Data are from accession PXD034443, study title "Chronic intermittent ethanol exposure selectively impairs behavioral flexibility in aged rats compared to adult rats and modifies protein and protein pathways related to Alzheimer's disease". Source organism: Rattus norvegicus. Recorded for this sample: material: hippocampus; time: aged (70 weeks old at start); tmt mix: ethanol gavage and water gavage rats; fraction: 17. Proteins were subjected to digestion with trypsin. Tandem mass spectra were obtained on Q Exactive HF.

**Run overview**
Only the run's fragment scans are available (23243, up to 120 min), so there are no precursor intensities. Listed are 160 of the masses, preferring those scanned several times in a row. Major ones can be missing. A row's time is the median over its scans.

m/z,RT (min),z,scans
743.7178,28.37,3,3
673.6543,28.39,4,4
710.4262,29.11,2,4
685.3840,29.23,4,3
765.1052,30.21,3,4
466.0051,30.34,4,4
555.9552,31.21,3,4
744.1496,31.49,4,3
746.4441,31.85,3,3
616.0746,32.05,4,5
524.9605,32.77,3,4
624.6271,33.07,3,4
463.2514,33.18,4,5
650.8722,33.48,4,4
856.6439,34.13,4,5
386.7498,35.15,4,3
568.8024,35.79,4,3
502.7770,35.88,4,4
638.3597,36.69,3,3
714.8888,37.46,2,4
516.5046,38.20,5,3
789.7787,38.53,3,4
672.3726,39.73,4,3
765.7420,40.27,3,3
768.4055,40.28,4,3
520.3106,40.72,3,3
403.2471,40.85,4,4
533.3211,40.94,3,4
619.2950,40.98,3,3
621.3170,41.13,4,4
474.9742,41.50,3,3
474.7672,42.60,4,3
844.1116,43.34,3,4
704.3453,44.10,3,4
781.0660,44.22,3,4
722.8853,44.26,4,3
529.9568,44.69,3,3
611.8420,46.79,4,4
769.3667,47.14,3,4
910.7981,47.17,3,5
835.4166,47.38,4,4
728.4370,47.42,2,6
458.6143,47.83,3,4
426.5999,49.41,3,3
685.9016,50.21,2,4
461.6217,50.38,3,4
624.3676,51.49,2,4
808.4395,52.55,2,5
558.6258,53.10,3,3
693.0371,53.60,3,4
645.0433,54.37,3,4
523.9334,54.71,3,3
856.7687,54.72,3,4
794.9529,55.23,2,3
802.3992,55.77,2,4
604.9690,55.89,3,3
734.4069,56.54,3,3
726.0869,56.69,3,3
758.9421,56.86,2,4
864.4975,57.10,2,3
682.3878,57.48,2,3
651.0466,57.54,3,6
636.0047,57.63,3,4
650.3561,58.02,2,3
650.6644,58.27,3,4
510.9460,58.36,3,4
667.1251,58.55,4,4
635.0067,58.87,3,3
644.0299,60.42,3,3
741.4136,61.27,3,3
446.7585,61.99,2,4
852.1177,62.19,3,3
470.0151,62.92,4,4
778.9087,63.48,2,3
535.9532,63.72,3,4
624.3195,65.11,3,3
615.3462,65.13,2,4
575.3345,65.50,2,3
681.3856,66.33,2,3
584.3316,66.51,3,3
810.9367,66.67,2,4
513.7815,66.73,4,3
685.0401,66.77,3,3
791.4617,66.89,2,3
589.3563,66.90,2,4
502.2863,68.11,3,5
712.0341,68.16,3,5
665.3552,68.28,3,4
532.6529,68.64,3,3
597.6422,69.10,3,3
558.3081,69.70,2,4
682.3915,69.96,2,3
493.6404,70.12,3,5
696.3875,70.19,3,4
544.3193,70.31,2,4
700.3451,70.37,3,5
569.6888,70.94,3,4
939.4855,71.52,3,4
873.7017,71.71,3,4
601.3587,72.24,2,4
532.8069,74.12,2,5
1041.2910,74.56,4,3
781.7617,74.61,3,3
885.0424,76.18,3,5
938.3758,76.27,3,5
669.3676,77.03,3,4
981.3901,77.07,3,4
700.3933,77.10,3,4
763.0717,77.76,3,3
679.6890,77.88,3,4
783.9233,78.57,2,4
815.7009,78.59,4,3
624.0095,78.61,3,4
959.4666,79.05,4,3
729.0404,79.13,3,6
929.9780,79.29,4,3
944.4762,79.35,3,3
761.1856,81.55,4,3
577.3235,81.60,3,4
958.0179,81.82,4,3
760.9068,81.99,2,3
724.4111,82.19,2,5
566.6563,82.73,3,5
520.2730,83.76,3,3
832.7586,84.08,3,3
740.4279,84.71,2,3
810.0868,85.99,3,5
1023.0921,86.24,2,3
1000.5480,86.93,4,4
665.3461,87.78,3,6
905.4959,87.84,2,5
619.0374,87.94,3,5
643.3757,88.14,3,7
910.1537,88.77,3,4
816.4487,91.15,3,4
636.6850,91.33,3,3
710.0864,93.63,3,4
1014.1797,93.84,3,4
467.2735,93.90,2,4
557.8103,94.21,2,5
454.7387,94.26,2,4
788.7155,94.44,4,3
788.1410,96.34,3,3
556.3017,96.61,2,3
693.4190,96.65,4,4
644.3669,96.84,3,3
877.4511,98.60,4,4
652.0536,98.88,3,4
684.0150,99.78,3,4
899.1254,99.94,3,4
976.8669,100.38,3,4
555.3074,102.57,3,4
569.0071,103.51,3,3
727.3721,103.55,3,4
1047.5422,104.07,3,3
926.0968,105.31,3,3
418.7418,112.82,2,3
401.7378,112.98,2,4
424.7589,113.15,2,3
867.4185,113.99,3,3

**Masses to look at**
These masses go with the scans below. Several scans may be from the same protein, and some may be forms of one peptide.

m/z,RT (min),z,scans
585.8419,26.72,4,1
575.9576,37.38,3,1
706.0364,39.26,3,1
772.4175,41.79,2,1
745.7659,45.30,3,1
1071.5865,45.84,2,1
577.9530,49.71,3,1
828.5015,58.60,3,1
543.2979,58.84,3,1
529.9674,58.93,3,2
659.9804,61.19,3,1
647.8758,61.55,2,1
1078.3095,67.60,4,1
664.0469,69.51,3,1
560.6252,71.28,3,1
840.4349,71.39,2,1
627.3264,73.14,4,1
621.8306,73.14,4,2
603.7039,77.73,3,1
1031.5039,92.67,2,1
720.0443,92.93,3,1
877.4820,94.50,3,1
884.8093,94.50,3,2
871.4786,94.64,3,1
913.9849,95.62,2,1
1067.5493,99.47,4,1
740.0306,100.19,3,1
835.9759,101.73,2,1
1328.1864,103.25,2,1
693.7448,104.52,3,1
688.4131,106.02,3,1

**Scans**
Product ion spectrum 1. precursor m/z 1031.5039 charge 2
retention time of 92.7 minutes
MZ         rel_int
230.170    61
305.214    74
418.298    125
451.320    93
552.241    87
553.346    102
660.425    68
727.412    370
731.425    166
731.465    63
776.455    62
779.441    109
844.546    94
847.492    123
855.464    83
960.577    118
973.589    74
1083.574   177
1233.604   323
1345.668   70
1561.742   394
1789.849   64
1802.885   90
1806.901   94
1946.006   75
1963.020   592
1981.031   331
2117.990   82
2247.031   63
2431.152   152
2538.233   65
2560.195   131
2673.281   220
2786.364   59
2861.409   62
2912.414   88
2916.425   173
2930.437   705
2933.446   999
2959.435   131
Call: (+304.21)-TLET(+79.97)PAAQMEGFLNR
Match confidence: tentative, 50%
Also possible: none of these, tentative, 50%
Assigned peaks: 305.21: tag ion | 731.43: b4-H3PO4+ | 1233.60: y11+

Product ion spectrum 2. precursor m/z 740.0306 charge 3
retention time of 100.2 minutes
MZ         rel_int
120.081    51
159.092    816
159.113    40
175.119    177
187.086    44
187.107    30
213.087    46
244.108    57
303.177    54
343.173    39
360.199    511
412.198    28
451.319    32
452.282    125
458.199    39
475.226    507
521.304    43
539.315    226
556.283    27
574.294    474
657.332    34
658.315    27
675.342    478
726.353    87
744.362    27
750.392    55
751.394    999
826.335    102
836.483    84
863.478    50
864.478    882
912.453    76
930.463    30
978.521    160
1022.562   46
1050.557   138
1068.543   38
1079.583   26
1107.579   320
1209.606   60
Call: (+304.21)-FSPDLWGVSVC(+47.98)TVDGQR
Match confidence: fairly confident, 90%
Assigned peaks: 120.08: imm F | 159.09: imm W | 159.11: internal VS-CO | 175.12: y1+ | 187.11: internal VS | 213.09: internal PD | 244.11: internal WG | 303.18: y2+ | 343.17: y3-NH3+ | 360.20: y3+ | 452.28: b1+ | 458.20: y4-NH3+ | 475.23: y4+ | 521.30: b2-H2O+ | 539.32: b2+ | 556.28: y5-H2O+ | 574.29: y5+ | 657.33: y6-H2O+ | 658.32: y6-NH3+ | 675.34: y6+ | 751.39: b4+ | 826.34: y7+ | 836.48: a5+ | 864.48: b5+ | 1022.56: a6+ | 1050.56: b6+ | 1079.58: a7+ | 1107.58: b7+

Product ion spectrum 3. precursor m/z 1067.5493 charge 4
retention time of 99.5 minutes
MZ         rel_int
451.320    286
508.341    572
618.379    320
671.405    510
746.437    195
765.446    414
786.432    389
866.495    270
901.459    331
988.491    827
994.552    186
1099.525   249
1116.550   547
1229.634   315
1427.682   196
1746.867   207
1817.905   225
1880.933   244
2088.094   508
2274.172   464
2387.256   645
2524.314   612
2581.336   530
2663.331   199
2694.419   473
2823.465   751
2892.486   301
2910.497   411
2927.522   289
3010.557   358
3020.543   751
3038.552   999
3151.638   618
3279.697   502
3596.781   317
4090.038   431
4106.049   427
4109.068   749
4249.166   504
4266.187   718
Call: (+304.21)-AELFTQSC(+57.02)ADLDK(+304.21)WLHGLESQIQSDDYGK(+304.21)
Match confidence: confident, 99%
Assigned peaks: 451.32: y1+ | 508.34: y2+ | 618.38: b3+ | 671.41: y3+ | 765.45: b4+ | 786.43: y4+ | 866.50: b5+ | 901.46: y5+ | 988.49: y6+ | 994.55: b6+ | 1099.53: y7-NH3+ | 1116.55: y7+ | 1229.63: y8+ | 1427.68: b10+ | 1880.93: y14+ | 2088.09: b13+ | 2274.17: b14+ | 2387.26: b15+ | 2524.31: b16+ | 2581.34: b17+ | 2694.42: b18+ | 2823.47: b19+ | 2892.49: b20-H2O+ | 2910.50: b20+ | 3010.56: a21+ | 3020.54: b21-H2O+ | 3038.55: b21+ | 3151.64: b22+ | 3279.70: b23+ | 3596.78: b26+

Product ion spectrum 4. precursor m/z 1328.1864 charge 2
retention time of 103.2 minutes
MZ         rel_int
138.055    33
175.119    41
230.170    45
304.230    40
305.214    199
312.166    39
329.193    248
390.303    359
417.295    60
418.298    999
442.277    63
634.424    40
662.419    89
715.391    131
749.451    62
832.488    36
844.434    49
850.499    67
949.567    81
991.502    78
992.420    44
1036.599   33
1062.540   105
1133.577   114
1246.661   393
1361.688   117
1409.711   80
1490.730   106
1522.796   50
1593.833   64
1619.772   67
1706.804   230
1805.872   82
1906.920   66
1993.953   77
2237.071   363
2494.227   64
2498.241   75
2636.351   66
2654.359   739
Call: (+304.21)-LPFSTVSEEDLAAFEC(+57.02)IIPGR
Match confidence: confident, 99%
Assigned peaks: 175.12: y1+ | 305.21: tag ion | 312.17: y3-NH3+ | 329.19: y3+ | 390.30: a1+ | 418.30: b1+ | 442.28: y4+ | 634.42: a3+ | 662.42: b3+ | 715.39: y6+ | 749.45: b4+ | 832.49: b5-H2O+ | 844.43: y7+ | 850.50: b5+ | 949.57: b6+ | 991.50: y8+ | 1036.60: b7+ | 1062.54: y9+ | 1133.58: y10+ | 1246.66: y11+ | 1361.69: y12+ | 1409.71: b10+ | 1490.73: y13+ | 1522.80: b11+ | 1593.83: b12+ | 1619.77: y14+ | 1706.80: y15+ | 1805.87: y16+ | 1906.92: y17+ | 1993.95: y18+

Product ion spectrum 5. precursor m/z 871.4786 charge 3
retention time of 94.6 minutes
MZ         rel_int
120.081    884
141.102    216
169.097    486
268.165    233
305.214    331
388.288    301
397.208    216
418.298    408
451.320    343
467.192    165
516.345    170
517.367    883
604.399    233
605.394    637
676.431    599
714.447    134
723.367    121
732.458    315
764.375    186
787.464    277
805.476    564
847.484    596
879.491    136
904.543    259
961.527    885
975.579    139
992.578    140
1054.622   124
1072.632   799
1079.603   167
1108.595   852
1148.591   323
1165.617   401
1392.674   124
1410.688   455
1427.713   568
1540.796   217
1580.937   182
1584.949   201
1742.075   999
Call: (+304.21)-LVSQDNFGFDLPAVEAAT(-18.01)K(+304.21)
Match confidence: fairly confident, 90%
Assigned peaks: 120.08: imm F | 141.10: internal PA-CO | 169.10: internal PA | 268.17: internal PAV | 305.21: tag ion | 397.21: internal DLPA | 418.30: b1+ | 451.32: y1+ | 467.19: internal FGFD | 516.35: y2-H2O+ | 517.37: b2+ | 604.40: b3+ | 605.39: y3+ | 676.43: y4+ | 714.45: b4-H2O+ | 732.46: b4+ | 787.46: y5-H2O+ | 805.48: y5+ | 847.48: b5+ | 904.54: y6+ | 961.53: b6+ | 975.58: y7+ | 1054.62: y8-H2O+ | 1072.63: y8+ | 1108.60: b7+ | 1148.59: b8-NH3+ | 1165.62: b8+ | 1410.69: b10-NH3+ | 1427.71: b10+ | 1540.80: b11+

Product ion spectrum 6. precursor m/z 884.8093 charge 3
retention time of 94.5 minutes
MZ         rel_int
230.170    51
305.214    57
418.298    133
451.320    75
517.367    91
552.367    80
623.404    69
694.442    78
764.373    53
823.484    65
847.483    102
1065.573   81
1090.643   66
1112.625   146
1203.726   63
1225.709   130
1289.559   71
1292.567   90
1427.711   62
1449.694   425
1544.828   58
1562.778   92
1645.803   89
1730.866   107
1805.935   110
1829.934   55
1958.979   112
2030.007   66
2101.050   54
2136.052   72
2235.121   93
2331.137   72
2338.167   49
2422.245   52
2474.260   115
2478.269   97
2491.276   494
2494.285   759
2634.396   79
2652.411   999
Relative to scan 5, the neutral mass is about 39.99 Da heavier. Shared peaks include scan 5's b1+, b2+, b5+ and y1+.
Call: (+304.21)-LVSQDNFGFDLPAVEAATK(+304.21) with a sodium ion in place of a proton (+21.982 Da) (unlocalised)
Match confidence: fairly confident, 90%
Assigned peaks: 305.21: tag ion | 418.30: b1+ | 451.32: y1+ | 517.37: b2+ | 552.37: y2+ | 623.40: y3+ | 694.44: y4+ | 823.48: y5+ | 847.48: b5+ | 1090.64: y8+ | 1203.73: y9+ | 1449.69: b10+ | 1544.83: y12+ | 1562.78: b11+ | 1730.87: b13+ | 1805.94: y14+ | 1829.93: b14+ | 1958.98: b15+ | 2030.01: b16+ | 2101.05: b17+ | 2136.05: y17+ | 2235.12: y18+ | 2652.41: precursor+

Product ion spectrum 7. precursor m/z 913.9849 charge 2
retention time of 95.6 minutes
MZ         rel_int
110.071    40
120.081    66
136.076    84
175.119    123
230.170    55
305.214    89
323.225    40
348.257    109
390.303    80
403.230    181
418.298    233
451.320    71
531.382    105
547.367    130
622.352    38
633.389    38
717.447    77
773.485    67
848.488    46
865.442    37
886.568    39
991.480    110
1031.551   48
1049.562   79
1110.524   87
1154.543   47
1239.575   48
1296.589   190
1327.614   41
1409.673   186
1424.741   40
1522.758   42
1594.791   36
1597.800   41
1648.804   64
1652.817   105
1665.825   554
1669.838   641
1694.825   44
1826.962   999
Call: (+304.21)-LIGEMNSLFDEVR
Match confidence: confident, 99%
Assigned peaks: 120.08: imm F | 175.12: y1+ | 305.21: tag ion | 390.30: a1+ | 403.23: y3+ | 418.30: b1+ | 531.38: b2+ | 717.45: b4+ | 848.49: b5+ | 865.44: y7+ | 1031.55: b7-H2O+ | 1049.56: b7+ | 1110.52: y9+ | 1239.58: y10+ | 1296.59: y11+ | 1409.67: y12+ | 1424.74: b10+ | 1826.96: precursor+

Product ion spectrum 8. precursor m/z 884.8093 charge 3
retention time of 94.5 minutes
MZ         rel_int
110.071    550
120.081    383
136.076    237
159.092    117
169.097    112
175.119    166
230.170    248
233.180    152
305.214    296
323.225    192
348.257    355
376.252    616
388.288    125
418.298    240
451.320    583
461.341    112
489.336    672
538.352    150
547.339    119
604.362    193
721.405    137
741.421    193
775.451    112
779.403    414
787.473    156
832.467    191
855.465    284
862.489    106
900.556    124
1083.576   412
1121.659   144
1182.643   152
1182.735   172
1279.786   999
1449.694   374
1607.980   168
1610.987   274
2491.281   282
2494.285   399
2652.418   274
Call: (+304.21)-LVSQDNFGFDLPAVEAATK(+304.21) + a sodium ion in place of a proton (+21.982 Da) (site open)
Match confidence: doubtful, 35%
Also possible: none of these, leaning, 65%
Assigned peaks: 120.08: imm F | 305.21: tag ion | 418.30: b1+ | 451.32: y1+ | 1449.69: b10+ | 2652.42: precursor+

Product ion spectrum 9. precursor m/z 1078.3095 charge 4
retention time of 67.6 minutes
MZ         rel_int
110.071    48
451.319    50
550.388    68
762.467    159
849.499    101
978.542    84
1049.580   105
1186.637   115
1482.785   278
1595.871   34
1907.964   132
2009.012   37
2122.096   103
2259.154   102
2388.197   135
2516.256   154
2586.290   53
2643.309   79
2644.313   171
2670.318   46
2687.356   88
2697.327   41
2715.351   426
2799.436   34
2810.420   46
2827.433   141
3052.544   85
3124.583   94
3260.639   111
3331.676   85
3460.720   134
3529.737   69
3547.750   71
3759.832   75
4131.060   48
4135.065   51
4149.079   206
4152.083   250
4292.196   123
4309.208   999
Call: (+304.21)-DVAEEISNYRPTIDTLHEQAGALPQAHAESPDVK(+304.21)
Match confidence: fairly confident, 90%
Assigned peaks: 110.07: imm H | 451.32: y1+ | 550.39: y2+ | 762.47: y4+ | 849.50: y5+ | 978.54: y6+ | 1049.58: y7+ | 1186.64: y8+ | 1482.79: y11+ | 1595.87: y12+ | 1907.96: b14+ | 2009.01: b15+ | 2122.10: b16+ | 2259.15: b17+ | 2388.20: b18+ | 2516.26: b19+ | 2644.31: b21+ | 2687.36: a22+ | 2697.33: b22-H2O+ | 2715.35: b22+ | 2810.42: b23-H2O+ | 3124.58: b26+ | 3331.68: y28-H2O+

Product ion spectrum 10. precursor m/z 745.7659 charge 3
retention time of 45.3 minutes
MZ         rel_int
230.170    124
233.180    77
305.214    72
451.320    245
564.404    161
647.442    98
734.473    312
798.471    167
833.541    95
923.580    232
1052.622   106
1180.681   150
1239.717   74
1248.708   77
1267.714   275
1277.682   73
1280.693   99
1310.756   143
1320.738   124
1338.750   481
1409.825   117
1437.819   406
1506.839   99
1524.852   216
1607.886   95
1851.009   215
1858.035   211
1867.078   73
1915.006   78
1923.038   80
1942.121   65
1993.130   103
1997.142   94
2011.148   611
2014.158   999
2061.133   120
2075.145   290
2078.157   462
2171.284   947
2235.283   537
Call: (+304.21)-AK(+304.21)DEQSAVSM(+15.99)LK(+304.21)
Match confidence: confident, 99%
Assigned peaks: 305.21: tag ion | 451.32: y1+ | 564.40: y2+ | 647.44: y3-CH4SO+ | 734.47: y4-CH4SO+ | 798.47: y4+ | 833.54: y5-CH4SO+ | 923.58: b3+ | 1052.62: b4+ | 1180.68: b5+ | 1239.72: a6+ | 1248.71: y9-CH4SO+ | 1267.71: b6+ | 1310.76: a7+ | 1320.74: b7-H2O+ | 1338.75: b7+ | 1409.83: a8+ | 1437.82: b8+ | 1506.84: b9-H2O+ | 1524.85: b9+ | 1607.89: b10-CH4SO+ | 2235.28: precursor+

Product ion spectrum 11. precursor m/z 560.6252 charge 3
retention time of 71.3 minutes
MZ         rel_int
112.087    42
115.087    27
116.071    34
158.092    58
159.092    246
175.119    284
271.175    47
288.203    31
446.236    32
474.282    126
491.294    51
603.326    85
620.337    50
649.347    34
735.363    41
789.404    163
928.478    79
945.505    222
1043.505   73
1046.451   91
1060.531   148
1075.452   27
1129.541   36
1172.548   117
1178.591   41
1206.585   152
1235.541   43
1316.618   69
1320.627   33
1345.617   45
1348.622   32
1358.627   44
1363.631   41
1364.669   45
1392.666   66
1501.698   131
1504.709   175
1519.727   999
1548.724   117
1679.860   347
Call: (+304.21)-WEDRWEWLR
Match confidence: confident, 99%
Assigned peaks: 112.09: imm R-NH3 | 158.09: y1-NH3+ | 159.09: imm W | 175.12: y1+ | 271.18: y2-NH3+ | 288.20: y2+ | 446.24: b4++ | 474.28: y3+ | 491.29: b1+ | 603.33: y4+ | 620.34: b2+ | 735.36: b3+ | 789.40: y5+ | 928.48: y6-NH3+ | 945.51: y6+ | 1043.51: y7-NH3+ | 1060.53: y7+ | 1172.55: y8-NH3+ | 1178.59: a6+ | 1206.59: b6+ | 1364.67: a7+ | 1392.67: b7+ | 1679.86: precursor+

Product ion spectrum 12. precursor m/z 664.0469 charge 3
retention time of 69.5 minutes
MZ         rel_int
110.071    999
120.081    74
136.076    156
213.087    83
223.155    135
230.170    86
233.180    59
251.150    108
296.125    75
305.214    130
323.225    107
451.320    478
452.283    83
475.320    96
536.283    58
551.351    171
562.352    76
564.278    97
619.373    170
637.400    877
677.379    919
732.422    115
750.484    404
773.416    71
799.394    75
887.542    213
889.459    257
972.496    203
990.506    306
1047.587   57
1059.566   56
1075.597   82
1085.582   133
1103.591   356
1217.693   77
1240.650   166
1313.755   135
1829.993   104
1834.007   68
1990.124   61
Call: (+304.21)-GISDPDTLHIWK(+304.21)
Match confidence: confident, 99%
Assigned peaks: 110.07: imm H | 213.09: internal DP | 223.16: internal LH-CO | 251.15: internal LH | 305.21: tag ion | 451.32: y1+ | 475.32: b2+ | 562.35: b3+ | 564.28: internal PDTLH | 637.40: y2+ | 677.38: b4+ | 750.48: y3+ | 887.54: y4+ | 889.46: b6+ | 972.50: b7-H2O+ | 990.51: b7+ | 1075.60: a8+ | 1085.58: b8-H2O+ | 1103.59: b8+ | 1240.65: b9+ | 1313.76: y8+ | 1990.12: precursor+

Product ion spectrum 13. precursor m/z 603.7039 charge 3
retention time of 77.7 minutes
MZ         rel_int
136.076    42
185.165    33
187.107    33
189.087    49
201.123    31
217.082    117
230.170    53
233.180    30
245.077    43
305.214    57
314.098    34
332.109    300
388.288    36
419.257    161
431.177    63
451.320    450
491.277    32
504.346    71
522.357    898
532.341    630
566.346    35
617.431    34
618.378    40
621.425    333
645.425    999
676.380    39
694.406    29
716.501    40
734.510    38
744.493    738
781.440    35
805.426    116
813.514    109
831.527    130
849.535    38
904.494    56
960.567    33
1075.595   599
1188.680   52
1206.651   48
Call: (+304.21)-NILVSEDLVAK(+304.21)
Match confidence: confident, 99%
Assigned peaks: 187.11: internal VS | 189.09: internal SE-CO | 217.08: internal SE | 245.08: internal ED | 305.21: tag ion | 314.10: internal SED-H2O | 332.11: internal SED | 419.26: b1+ | 431.18: internal VSED | 451.32: y1+ | 504.35: a2+ | 522.36: y2+ | 532.34: b2+ | 617.43: a3+ | 621.43: y3+ | 645.43: b3+ | 716.50: y4-H2O+ | 734.51: y4+ | 744.49: b4+ | 813.51: b5-H2O+ | 831.53: b5+ | 849.54: y5+ | 960.57: b6+ | 1075.60: b7+ | 1188.68: b8+
Probable co-eluting peptide: (+304.21)-EELEVLVQDK(+304.21) [z=3] - 566.35: y2+ | 676.38: b3+ | 694.41: y3+ | 805.43: b4+ | 904.49: b5+

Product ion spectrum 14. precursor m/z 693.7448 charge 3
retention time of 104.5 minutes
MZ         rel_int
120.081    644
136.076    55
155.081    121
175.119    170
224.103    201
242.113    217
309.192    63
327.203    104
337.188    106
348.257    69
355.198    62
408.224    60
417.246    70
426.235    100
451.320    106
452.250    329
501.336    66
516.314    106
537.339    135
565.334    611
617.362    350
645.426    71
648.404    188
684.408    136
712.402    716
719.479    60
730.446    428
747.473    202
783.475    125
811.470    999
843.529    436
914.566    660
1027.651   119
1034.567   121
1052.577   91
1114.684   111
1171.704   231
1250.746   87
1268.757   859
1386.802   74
Call: (+304.21)-M(+15.99)IFVPGSIALLTVLER
Match confidence: confident, 99%
Assigned peaks: 120.08: imm F | 155.08: internal PG | 175.12: y1+ | 224.10: internal PGS-H2O | 242.11: internal PGS | 355.20: internal PGSI | 417.25: y3+ | 426.24: internal PGSIA | 452.25: b1+ | 501.34: b2-CH4SO+ | 516.31: y4+ | 537.34: a2+ | 565.33: b2+ | 617.36: y5+ | 648.40: b3-CH4SO+ | 712.40: b3+ | 730.45: y6+ | 747.47: b4-CH4SO+ | 783.48: a4+ | 811.47: b4+ | 843.53: y7+ | 914.57: y8+ | 1027.65: y9+ | 1034.57: b7-H2O+ | 1052.58: b7+ | 1114.68: y10+ | 1171.70: y11+ | 1250.75: y12-H2O+ | 1268.76: y12+

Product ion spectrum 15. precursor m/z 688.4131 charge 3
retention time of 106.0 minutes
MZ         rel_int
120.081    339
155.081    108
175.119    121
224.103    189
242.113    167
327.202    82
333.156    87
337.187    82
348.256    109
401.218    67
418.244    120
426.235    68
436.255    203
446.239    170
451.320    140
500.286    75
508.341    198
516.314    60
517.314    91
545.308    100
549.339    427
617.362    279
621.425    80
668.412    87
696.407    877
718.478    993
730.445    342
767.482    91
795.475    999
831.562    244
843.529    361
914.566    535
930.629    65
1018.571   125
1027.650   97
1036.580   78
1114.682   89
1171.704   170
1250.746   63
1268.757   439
Against scan 14, this peptide measures about 16.00 Da lighter. Shared peaks include scan 14's y5+, y6+, y7+, y8+, y9+, y10+, y11+ and y12+. Shifted by that mass: that scan's b1+ to 436.26, b2+ to 549.34, b3+ to 696.41, b4+ to 795.48, b7+ to 1036.58.
Call: (+304.21)-MIFVPGSIALLTVLER
Match confidence: confident, 99%
Assigned peaks: 120.08: imm F | 155.08: internal PG | 175.12: y1+ | 224.10: internal PGS-H2O | 242.11: internal PGS | 401.22: internal FVPG | 426.24: internal PGSIA | 436.26: b1+ | 516.31: y4+ | 549.34: b2+ | 617.36: y5+ | 668.41: a3+ | 696.41: b3+ | 730.45: y6+ | 767.48: a4+ | 795.48: b4+ | 843.53: y7+ | 914.57: y8+ | 1018.57: b7-H2O+ | 1027.65: y9+ | 1036.58: b7+ | 1114.68: y10+ | 1171.70: y11+ | 1250.75: y12-H2O+ | 1268.76: y12+

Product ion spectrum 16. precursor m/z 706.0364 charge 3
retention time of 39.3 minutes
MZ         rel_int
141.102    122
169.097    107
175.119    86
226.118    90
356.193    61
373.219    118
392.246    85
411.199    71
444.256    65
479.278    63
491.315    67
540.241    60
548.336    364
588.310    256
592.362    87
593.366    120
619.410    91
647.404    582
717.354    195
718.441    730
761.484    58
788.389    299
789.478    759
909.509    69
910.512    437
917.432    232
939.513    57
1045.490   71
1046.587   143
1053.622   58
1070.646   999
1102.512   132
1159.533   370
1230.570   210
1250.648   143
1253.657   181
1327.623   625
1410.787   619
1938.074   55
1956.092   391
Call: (+304.21)-SVGVAAPAGGQEAEGSAPTR
Match confidence: confident, 99%
Assigned peaks: 141.10: internal AP-CO | 169.10: internal AP | 175.12: y1+ | 226.12: internal PAG | 356.19: y3-NH3+ | 373.22: y3+ | 392.25: b1+ | 411.20: internal PAGGQ | 444.26: y4+ | 491.32: b2+ | 540.24: internal PAGGQE | 548.34: b3+ | 588.31: y6+ | 619.41: a4+ | 647.40: b4+ | 717.35: y7+ | 718.44: b5+ | 761.48: a6+ | 788.39: y8+ | 789.48: b6+ | 917.43: y9+ | 1045.49: y10+ | 1102.51: y11+ | 1159.53: y12+ | 1230.57: y13+ | 1327.62: y14+

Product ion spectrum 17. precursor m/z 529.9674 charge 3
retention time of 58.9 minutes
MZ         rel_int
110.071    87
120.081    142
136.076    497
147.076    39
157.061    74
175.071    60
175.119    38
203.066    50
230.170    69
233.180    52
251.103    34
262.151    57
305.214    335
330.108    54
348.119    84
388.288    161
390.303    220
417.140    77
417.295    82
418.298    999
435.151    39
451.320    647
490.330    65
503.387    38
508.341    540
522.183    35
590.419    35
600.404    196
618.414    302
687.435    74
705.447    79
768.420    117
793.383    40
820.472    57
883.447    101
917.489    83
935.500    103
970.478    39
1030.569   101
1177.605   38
Call: (+304.21)-ILSSDD(-18.01)YGK(+304.21)
Match confidence: fairly confident, 85%
Also possible: none of these, doubtful, 15%
Assigned peaks: 136.08: imm Y | 147.08: internal SS-CO | 157.06: internal SS-H2O | 175.07: internal SS | 203.07: internal SD | 305.21: tag ion | 390.30: a1+ | 418.30: b1+ | 451.32: y1+ | 490.33: y2-H2O+ | 503.39: a2+ | 508.34: y2+ | 590.42: a3+ | 600.40: b3-H2O+ | 618.41: b3+ | 687.44: b4-H2O+ | 705.45: b4+ | 768.42: y4+ | 820.47: b5+ | 883.45: y5+ | 917.49: b6+ | 970.48: y6+

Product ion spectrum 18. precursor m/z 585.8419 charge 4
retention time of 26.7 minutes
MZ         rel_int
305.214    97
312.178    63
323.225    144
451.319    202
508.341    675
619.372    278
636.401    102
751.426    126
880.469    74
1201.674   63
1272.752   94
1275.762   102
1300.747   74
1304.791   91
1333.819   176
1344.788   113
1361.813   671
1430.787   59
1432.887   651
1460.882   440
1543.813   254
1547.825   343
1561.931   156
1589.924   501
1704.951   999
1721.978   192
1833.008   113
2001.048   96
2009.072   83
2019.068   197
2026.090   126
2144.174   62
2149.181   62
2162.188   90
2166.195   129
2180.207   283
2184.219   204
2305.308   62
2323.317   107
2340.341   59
Call: (+304.21)-K(+304.21)RPAENGVEDQGK(+304.21)
Match confidence: confident, 99%
Assigned peaks: 305.21: tag ion | 451.32: y1+ | 508.34: y2+ | 619.37: y3-NH3+ | 636.40: y3+ | 751.43: y4+ | 880.47: y5+ | 1304.79: b6+ | 1333.82: a7+ | 1344.79: b7-NH3+ | 1361.81: b7+ | 1432.89: a8+ | 1460.88: b8+ | 1561.93: a9+ | 1589.92: b9+ | 1704.95: b10+ | 1833.01: b11+ | 2340.34: precursor+

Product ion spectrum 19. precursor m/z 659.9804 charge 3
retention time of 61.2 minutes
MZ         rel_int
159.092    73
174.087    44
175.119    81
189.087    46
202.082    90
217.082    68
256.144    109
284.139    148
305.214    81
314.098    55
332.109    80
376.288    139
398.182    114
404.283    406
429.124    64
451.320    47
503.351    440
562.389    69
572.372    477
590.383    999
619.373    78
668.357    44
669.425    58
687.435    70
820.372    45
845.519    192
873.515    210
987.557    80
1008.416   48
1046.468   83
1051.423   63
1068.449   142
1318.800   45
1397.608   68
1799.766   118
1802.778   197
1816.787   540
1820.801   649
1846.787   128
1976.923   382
Call: (+304.21)-FESLEPEMNNQASR with a sodium ion in place of a proton (+21.982 Da); the site is not settled
Match confidence: tentative, 40%
Also possible: none of these, tentative, 60%
Assigned peaks: 175.12: y1+ | 305.21: tag ion | 668.36: b3+ | 820.37: y7+ | 1051.42: y9-NH3+ | 1068.45: y9+ | 1397.61: y12+

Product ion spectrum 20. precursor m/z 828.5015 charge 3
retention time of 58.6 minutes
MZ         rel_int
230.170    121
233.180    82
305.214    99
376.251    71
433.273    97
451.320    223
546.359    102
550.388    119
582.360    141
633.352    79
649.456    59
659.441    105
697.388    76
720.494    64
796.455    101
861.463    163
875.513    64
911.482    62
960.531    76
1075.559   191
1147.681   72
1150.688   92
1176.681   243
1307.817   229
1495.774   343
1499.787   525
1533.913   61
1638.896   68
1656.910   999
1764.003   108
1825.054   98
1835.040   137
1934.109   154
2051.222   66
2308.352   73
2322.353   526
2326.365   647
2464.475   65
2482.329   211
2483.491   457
Call: (+304.21)-QLISEK(+304.21)PETEAVVK(+304.21)
Match confidence: confident, 99%
Assigned peaks: 305.21: tag ion | 433.27: b1+ | 451.32: y1+ | 546.36: b2+ | 550.39: y2+ | 649.46: y3+ | 659.44: b3+ | 720.49: y4+ | 875.51: b5+ | 1176.68: y8+ | 1307.82: b6+ | 1533.91: b8+ | 1764.00: b10+ | 1825.05: y11+ | 1835.04: b11+ | 1934.11: b12+ | 2051.22: y13+ | 2483.49: precursor+

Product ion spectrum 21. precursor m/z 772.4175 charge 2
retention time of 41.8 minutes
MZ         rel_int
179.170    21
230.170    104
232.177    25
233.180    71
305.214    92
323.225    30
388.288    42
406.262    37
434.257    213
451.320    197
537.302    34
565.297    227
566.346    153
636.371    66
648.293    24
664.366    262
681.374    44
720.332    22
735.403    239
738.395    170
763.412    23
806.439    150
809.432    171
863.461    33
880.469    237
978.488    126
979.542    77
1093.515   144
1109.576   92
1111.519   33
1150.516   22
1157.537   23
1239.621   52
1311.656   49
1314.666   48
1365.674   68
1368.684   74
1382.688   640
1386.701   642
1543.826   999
Call: (+304.21)-EMVAAGDN(+0.98)K(+304.21)
Match confidence: confident, 99%
Assigned peaks: 305.21: tag ion | 406.26: a1+ | 434.26: b1+ | 451.32: y1+ | 537.30: a2+ | 565.30: b2+ | 566.35: y2+ | 636.37: a3+ | 664.37: b3+ | 681.37: y3+ | 735.40: b4+ | 738.40: y4+ | 763.41: precursor-H2O++ | 806.44: b5+ | 809.43: y5+ | 863.46: b6+ | 880.47: y6+ | 978.49: b7+ | 979.54: y7+ | 1093.52: b8+ | 1543.83: precursor+

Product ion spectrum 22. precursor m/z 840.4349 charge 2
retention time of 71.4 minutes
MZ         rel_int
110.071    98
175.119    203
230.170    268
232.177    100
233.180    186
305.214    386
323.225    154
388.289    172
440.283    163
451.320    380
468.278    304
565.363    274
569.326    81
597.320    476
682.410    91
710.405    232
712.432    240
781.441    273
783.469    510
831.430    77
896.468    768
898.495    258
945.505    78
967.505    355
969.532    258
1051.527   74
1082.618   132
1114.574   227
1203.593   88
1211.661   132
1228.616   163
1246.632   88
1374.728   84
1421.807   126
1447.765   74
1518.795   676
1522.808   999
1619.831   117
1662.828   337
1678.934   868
Call: (+304.21)-WEDRWEWLR
Match confidence: fairly confident, 90%
Assigned peaks: 175.12: y1+ | 305.21: tag ion | 831.43: precursor-H2O++ | 945.51: y6+
Probable co-eluting peptide: (+304.21)-YELADAFNK(+304.21) [z=2] - 451.32: y1+ | 565.36: y2+ | 597.32: b2+ | 710.41: b3+ | 712.43: y3+ | 781.44: b4+ | 783.47: y4+ | 896.47: b5+ | 898.50: y5+ | 967.51: b6+ | 969.53: y6+ | 1082.62: y7+ | 1114.57: b7+ | 1211.66: y8+ | 1228.62: b8+

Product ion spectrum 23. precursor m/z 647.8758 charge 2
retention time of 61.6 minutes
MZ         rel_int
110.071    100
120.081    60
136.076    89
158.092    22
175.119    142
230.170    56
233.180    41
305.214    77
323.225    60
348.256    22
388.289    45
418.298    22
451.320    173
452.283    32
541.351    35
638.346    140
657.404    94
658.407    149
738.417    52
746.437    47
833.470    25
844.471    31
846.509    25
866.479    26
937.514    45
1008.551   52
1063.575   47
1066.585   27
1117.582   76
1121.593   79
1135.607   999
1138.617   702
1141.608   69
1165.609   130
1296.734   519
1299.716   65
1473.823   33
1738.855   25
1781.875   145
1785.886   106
Call: (+304.21)-FADVQAAIR
Match confidence: fairly confident, 90%
Assigned peaks: 120.08: imm F | 158.09: y1-NH3+ | 175.12: y1+ | 305.21: tag ion | 452.28: b1+ | 638.35: b3+ | 657.40: y6+

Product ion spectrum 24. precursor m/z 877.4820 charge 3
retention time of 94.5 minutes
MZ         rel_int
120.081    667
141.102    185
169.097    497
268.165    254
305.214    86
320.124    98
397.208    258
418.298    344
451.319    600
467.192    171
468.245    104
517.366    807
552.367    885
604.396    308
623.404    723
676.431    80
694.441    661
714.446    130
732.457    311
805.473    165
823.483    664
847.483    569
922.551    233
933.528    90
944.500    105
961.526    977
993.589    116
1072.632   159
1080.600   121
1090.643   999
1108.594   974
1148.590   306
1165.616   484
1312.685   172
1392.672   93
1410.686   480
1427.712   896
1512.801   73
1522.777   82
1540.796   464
Against scan 5, the neutral mass is about 18.01 Da heavier. The peaks in common include scan 5's b4+, b5+, b6+, b7+, b8+, b10+, b11+ and y1+. Moved by the same mass: that scan's y3+ to 623.40, y4+ to 694.44, y5+ to 823.48, y6+ to 922.55, y7+ to 993.59.
Call: (+304.21)-LVSQDNFGFDLPAVEAATK(+304.21)
Match confidence: confident, 99%
Assigned peaks: 120.08: imm F | 141.10: internal PA-CO | 169.10: internal PA | 268.17: internal PAV | 305.21: tag ion | 320.12: internal GFD | 397.21: internal DLPA | 418.30: b1+ | 451.32: y1+ | 467.19: internal FGFD | 468.25: internal PAVEA | 517.37: b2+ | 552.37: y2+ | 604.40: b3+ | 623.40: y3+ | 676.43: y4-H2O+ | 694.44: y4+ | 714.45: b4-H2O+ | 732.46: b4+ | 805.47: y5-H2O+ | 823.48: y5+ | 847.48: b5+ | 922.55: y6+ | 933.53: a6+ | 944.50: b6-NH3+ | 961.53: b6+ | 993.59: y7+ | 1072.63: y8-H2O+ | 1080.60: a7+ | 1090.64: y8+ | 1108.59: b7+ | 1148.59: b8-NH3+ | 1165.62: b8+ | 1312.69: b9+ | 1410.69: b10-NH3+ | 1427.71: b10+ | 1512.80: a11+ | 1522.78: b11-H2O+ | 1540.80: b11+

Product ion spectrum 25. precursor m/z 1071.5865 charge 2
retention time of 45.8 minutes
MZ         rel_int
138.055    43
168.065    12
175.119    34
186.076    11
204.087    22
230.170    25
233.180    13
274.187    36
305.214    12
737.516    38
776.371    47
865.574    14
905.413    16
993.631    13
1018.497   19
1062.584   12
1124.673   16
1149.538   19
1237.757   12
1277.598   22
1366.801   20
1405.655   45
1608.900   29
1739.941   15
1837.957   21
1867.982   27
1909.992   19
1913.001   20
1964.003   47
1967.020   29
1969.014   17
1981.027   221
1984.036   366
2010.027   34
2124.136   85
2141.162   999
Call: (+304.21)-K(+304.21)QQMLENQMEVR
Match confidence: confident, 99%
Assigned peaks: 175.12: y1+ | 274.19: y2+ | 305.21: tag ion | 737.52: b1+ | 776.37: y6+ | 865.57: b2+ | 905.41: y7+ | 993.63: b3+ | 1018.50: y8+ | 1062.58: precursor-H2O++ | 1124.67: b4+ | 1149.54: y9+ | 1237.76: b5+ | 1277.60: y10+ | 1366.80: b6+ | 1405.66: y11+ | 1608.90: b8+ | 1739.94: b9+

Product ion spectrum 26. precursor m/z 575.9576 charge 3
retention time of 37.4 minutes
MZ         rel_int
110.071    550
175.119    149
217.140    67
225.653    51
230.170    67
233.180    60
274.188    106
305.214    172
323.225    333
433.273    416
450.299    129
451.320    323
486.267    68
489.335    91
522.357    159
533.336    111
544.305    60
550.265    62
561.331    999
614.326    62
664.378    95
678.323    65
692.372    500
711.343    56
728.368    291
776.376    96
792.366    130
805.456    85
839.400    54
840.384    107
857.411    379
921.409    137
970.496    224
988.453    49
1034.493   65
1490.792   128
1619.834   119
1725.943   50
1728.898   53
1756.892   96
Call: (+304.21)-QQMLENQM(+15.99)EVR
Match confidence: confident, 99%
Assigned peaks: 175.12: y1+ | 274.19: y2+ | 305.21: tag ion | 433.27: b1+ | 486.27: y4-CH4SO+ | 533.34: a2+ | 544.31: b2-NH3+ | 550.27: y4+ | 561.33: b2+ | 614.33: y5-CH4SO+ | 664.38: a3+ | 678.32: y5+ | 692.37: b3+ | 728.37: y6-CH4SO+ | 792.37: y6+ | 805.46: b4+ | 857.41: y7-CH4SO+ | 921.41: y7+ | 970.50: y8-CH4SO+ | 1034.49: y8+

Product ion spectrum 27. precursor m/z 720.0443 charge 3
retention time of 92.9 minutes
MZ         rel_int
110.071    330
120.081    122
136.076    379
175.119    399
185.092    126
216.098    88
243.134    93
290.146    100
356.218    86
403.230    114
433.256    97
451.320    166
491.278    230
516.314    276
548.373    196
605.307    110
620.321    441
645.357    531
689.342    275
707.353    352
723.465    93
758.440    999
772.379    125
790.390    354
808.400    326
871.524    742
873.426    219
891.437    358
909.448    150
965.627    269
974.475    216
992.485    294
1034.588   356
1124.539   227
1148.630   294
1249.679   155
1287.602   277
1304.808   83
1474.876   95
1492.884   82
Call: (+304.21)-GEESTTTNYLIELIDR
Match confidence: confident, 99%
Assigned peaks: 136.08: imm Y | 175.12: y1+ | 216.10: internal TN | 243.13: internal IE | 290.15: y2+ | 356.22: internal LIE | 403.23: y3+ | 491.28: b2+ | 516.31: y4+ | 620.32: b3+ | 645.36: y5+ | 689.34: b4-H2O+ | 707.35: b4+ | 758.44: y6+ | 790.39: b5-H2O+ | 808.40: b5+ | 871.52: y7+ | 891.44: b6-H2O+ | 909.45: b6+ | 992.49: b7-H2O+ | 1034.59: y8+ | 1124.54: b8+ | 1148.63: y9+ | 1249.68: y10+ | 1287.60: b9+

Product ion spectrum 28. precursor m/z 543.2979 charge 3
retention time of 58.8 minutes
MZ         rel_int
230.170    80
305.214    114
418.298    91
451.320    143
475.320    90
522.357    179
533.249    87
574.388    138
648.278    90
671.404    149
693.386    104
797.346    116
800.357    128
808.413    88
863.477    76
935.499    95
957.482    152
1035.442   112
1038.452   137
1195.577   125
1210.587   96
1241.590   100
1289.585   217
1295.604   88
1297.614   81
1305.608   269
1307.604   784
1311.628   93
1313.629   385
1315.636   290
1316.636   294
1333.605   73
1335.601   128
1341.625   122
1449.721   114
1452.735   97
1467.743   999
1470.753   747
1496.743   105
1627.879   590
Call: (+304.21)-ILSSDDYGK(+304.21) with a sodium ion in place of a proton (+21.982 Da); the site is not settled
Match confidence: tentative, 40%
Also possible: none of these, tentative, 60%
Assigned peaks: 305.21: tag ion | 418.30: b1+ | 451.32: y1+ | 671.40: y3+ | 808.41: y4+ | 957.48: b6+ | 1210.59: y8+ | 1627.88: precursor+

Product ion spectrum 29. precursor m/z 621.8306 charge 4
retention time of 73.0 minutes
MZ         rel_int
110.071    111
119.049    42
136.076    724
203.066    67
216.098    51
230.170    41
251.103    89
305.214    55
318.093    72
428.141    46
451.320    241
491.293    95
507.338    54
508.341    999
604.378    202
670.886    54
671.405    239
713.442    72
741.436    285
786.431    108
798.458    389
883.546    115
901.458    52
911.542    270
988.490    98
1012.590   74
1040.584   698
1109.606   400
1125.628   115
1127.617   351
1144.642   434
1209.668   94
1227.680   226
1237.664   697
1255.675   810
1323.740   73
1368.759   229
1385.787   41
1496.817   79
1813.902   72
Relative to scan 3, the neutral mass is about 1782.87 Da lighter. Shared peaks include that scan's y1+, y2+, y3+, y4+, y5+ and y6+. Shifted by that mass: that scan's b14+ to 491.29 (b1+ here), b15+ to 604.38 (b2+ here), b16+ to 741.44 (b3+ here), b17+ to 798.46 (b4+ here), b18+ to 911.54 (b5+ here).
Call: (+304.21)-WLHGLESQIQSDDYGK(+304.21)
Match confidence: confident, 99%
Assigned peaks: 110.07: imm H | 136.08: imm Y | 203.07: internal SD | 216.10: internal SQ | 305.21: tag ion | 318.09: internal SDD | 451.32: y1+ | 491.29: b1+ | 508.34: y2+ | 604.38: b2+ | 671.41: y3+ | 713.44: a3+ | 741.44: b3+ | 786.43: y4+ | 798.46: b4+ | 883.55: a5+ | 901.46: y5+ | 911.54: b5+ | 988.49: y6+ | 1012.59: a6+ | 1040.58: b6+ | 1109.61: b7-H2O+ | 1127.62: b7+ | 1227.68: a8+ | 1237.66: b8-H2O+ | 1255.68: b8+ | 1368.76: b9+ | 1496.82: b10+ | 1813.90: b13+

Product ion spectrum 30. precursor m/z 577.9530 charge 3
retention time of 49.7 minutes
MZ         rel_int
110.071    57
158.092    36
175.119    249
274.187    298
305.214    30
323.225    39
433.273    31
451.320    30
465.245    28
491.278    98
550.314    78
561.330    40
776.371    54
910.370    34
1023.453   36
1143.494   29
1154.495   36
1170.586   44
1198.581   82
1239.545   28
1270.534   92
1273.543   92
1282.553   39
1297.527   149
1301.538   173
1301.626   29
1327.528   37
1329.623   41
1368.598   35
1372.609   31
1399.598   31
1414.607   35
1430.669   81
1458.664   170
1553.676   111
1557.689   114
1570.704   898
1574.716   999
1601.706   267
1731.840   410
Against scan 26, this peptide measures about 5.99 Da heavier. Shared peaks include that scan's b1+, b2+, y1+ and y2+.
Call: (+304.21)-QQMLENQMEVR, carrying a sodium ion in place of a proton (+21.982 Da) at an undetermined site
Match confidence: fairly confident, 90%
Assigned peaks: 158.09: y1-NH3+ | 175.12: y1+ | 274.19: y2+ | 305.21: tag ion | 433.27: b1+ | 561.33: b2+ | 776.37: y6+ | 910.37: y7-NH3+ | 1023.45: y8-NH3+ | 1154.50: y9-NH3+ | 1170.59: a7+ | 1198.58: b7+ | 1282.55: y10-NH3+ | 1301.63: a8+ | 1329.62: b8+ | 1430.67: a9+ | 1458.66: b9+ | 1731.84: precursor+

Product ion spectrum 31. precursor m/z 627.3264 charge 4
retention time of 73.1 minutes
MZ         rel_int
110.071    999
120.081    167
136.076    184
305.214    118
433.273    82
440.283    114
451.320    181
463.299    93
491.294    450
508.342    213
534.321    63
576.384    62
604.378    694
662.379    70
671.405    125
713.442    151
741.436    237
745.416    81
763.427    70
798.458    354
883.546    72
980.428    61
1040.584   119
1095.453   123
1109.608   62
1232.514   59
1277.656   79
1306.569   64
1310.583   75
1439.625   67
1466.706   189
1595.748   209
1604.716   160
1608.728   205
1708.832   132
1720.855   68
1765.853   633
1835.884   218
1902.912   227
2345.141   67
Against scan 29, the neutral mass is about 21.98 Da heavier. Shared peaks include scan 29's b1+, b2+, b3+, b4+, b6+, y1+, y2+ and y3+. Moved by the same mass: that scan's b13+ to 1835.88.
Call: (+304.21)-WLHGLESQIQSDDYGK(+304.21) with a sodium ion in place of a proton (+21.982 Da); the site is not settled
Match confidence: fairly confident, 90%
Assigned peaks: 110.07: imm H | 136.08: imm Y | 305.21: tag ion | 451.32: y1+ | 463.30: a1+ | 491.29: b1+ | 508.34: y2+ | 576.38: a2+ | 604.38: b2+ | 671.41: y3+ | 713.44: a3+ | 741.44: b3+ | 798.46: b4+ | 1040.58: b6+ | 1109.61: b7-H2O+ | 1466.71: y10+ | 1595.75: y11+ | 1708.83: y12+ | 1720.86: b12+ | 1765.85: y13+ | 1835.88: b13+ | 1902.91: y14+

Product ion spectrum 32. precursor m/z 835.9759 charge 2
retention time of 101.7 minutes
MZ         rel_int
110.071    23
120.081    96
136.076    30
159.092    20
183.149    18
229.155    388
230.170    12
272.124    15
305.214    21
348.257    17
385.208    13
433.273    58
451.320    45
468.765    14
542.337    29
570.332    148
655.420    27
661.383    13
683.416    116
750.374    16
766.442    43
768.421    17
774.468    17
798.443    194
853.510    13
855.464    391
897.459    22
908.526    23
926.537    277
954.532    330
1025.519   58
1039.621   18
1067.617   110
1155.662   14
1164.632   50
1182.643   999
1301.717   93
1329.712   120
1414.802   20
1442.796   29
Call: (+304.21)-QHLDGVLDFLPL
Match confidence: confident, 99%
Assigned peaks: 110.07: imm H | 120.08: imm F | 229.16: y2+ | 272.12: internal DGV | 305.21: tag ion | 385.21: internal LDGV | 433.27: b1+ | 468.77: b6-H2O++ | 542.34: a2+ | 570.33: b2+ | 655.42: a3+ | 683.42: b3+ | 798.44: b4+ | 855.46: b5+ | 926.54: a6+ | 954.53: b6+ | 1039.62: a7+ | 1067.62: b7+ | 1164.63: b8-H2O+ | 1182.64: b8+ | 1301.72: a9+ | 1329.71: b9+ | 1414.80: a10+ | 1442.80: b10+

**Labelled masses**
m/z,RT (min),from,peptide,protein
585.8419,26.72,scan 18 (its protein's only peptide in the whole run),(+304.21)-K(+304.21)RPAENGVEDQGK(+304.21),Rpf2 (rests on one peptide)
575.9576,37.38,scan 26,(+304.21)-QQMLENQM(+15.99)EVR,Sptbn1
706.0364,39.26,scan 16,(+304.21)-SVGVAAPAGGQEAEGSAPTR,Matk
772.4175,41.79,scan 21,(+304.21)-EMVAAGDN(+0.98)K(+304.21),Gls
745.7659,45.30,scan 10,(+304.21)-AK(+304.21)DEQSAVSM(+15.99)LK(+304.21),Sptbn1
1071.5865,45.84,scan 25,(+304.21)-K(+304.21)QQMLENQMEVR,Sptbn1
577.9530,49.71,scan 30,"(+304.21)-QQMLENQMEVR and a sodium ion in place of a proton (+21.982 Da), position not fixed by the fragments",Sptbn1
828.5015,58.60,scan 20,(+304.21)-QLISEK(+304.21)PETEAVVK(+304.21),Sptbn1
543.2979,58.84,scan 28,(+304.21)-ILSSDDYGK(+304.21) with a sodium ion in place of a proton (+21.982 Da) (unlocalised) (only a guess),"Sptbn1, if the peptide is right"
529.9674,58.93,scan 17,(+304.21)-ILSSDD(-18.01)YGK(+304.21),Sptbn1
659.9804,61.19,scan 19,(+304.21)-FESLEPEMNNQASR with a sodium ion in place of a proton (+21.982 Da) (unlocalised) (only a guess),"Sptbn1, if the peptide is right"
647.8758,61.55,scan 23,(+304.21)-FADVQAAIR,Plxnd1
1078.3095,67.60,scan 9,(+304.21)-DVAEEISNYRPTIDTLHEQAGALPQAHAESPDVK(+304.21),Sptbn1
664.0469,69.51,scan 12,(+304.21)-GISDPDTLHIWK(+304.21),Plxnd1
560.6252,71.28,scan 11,(+304.21)-WEDRWEWLR,Sptbn1
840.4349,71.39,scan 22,(+304.21)-WEDRWEWLR,Sptbn1
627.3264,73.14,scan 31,(+304.21)-WLHGLESQIQSDDYGK(+304.21) + a sodium ion in place of a proton (+21.982 Da) (site open),Sptbn1
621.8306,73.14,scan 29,(+304.21)-WLHGLESQIQSDDYGK(+304.21),Sptbn1
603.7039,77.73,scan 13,(+304.21)-NILVSEDLVAK(+304.21),Matk
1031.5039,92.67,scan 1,(+304.21)-TLET(+79.97)PAAQMEGFLNR (uncertain),"Sptbn1, if the peptide is right"
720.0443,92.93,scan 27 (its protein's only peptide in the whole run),(+304.21)-GEESTTTNYLIELIDR,Adam17 (rests on one peptide)
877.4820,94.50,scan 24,(+304.21)-LVSQDNFGFDLPAVEAATK(+304.21),Sptbn1
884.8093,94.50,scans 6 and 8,(+304.21)-LVSQDNFGFDLPAVEAATK(+304.21) + a sodium ion in place of a proton (+21.982 Da) (site open),Sptbn1
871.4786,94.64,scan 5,(+304.21)-LVSQDNFGFDLPAVEAAT(-18.01)K(+304.21),Sptbn1
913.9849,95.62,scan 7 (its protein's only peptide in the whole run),(+304.21)-LIGEMNSLFDEVR,Stx18 (rests on one peptide)
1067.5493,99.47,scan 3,(+304.21)-AELFTQSC(+57.02)ADLDK(+304.21)WLHGLESQIQSDDYGK(+304.21),Sptbn1
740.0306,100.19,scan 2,(+304.21)-FSPDLWGVSVC(+47.98)TVDGQR,Gls
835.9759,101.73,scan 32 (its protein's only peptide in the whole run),(+304.21)-QHLDGVLDFLPL,Complement C2 (A0A8J8YKQ8) (rests on one peptide)
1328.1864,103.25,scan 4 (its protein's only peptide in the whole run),(+304.21)-LPFSTVSEEDLAAFEC(+57.02)IIPGR,D2hgdh (rests on one peptide)
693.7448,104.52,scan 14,(+304.21)-M(+15.99)IFVPGSIALLTVLER,Hsd17b11
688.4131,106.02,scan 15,(+304.21)-MIFVPGSIALLTVLER,Hsd17b11

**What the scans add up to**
- Scans 2 and 21: 2 peptides of Glutaminase kidney isoform, mitochondrial (Gls, P13264). These scans cover residues 127-135 and 261-277 of its 674 residues.
- Scans 3, 5, 6, 9, 10, 11, 17, 20, 22, 24, 25, 26, 29, 30 and 31: 10 peptides of Spectrin beta chain (Sptbn1, A6JQC5). These scans cover residues 444-462, 660-668, 788-821, 1339-1352, 1382-1410, 1421-1432, 1621-1632 and 2006-2014 of its 2363 residues. Scans 1, 8, 19 and 28 may belong here too.
- Scans 12 and 23: 2 peptides of Plexin-D1 (Plxnd1, D4AA77). These scans cover residues 466-474 and 1823-1834 of its 1996 residues.
- Scans 13 and 16: 2 peptides of Megakaryocyte-associated tyrosine-protein kinase (Matk, P41243). These scans cover residues 316-326 and 444-463 of its 467 residues.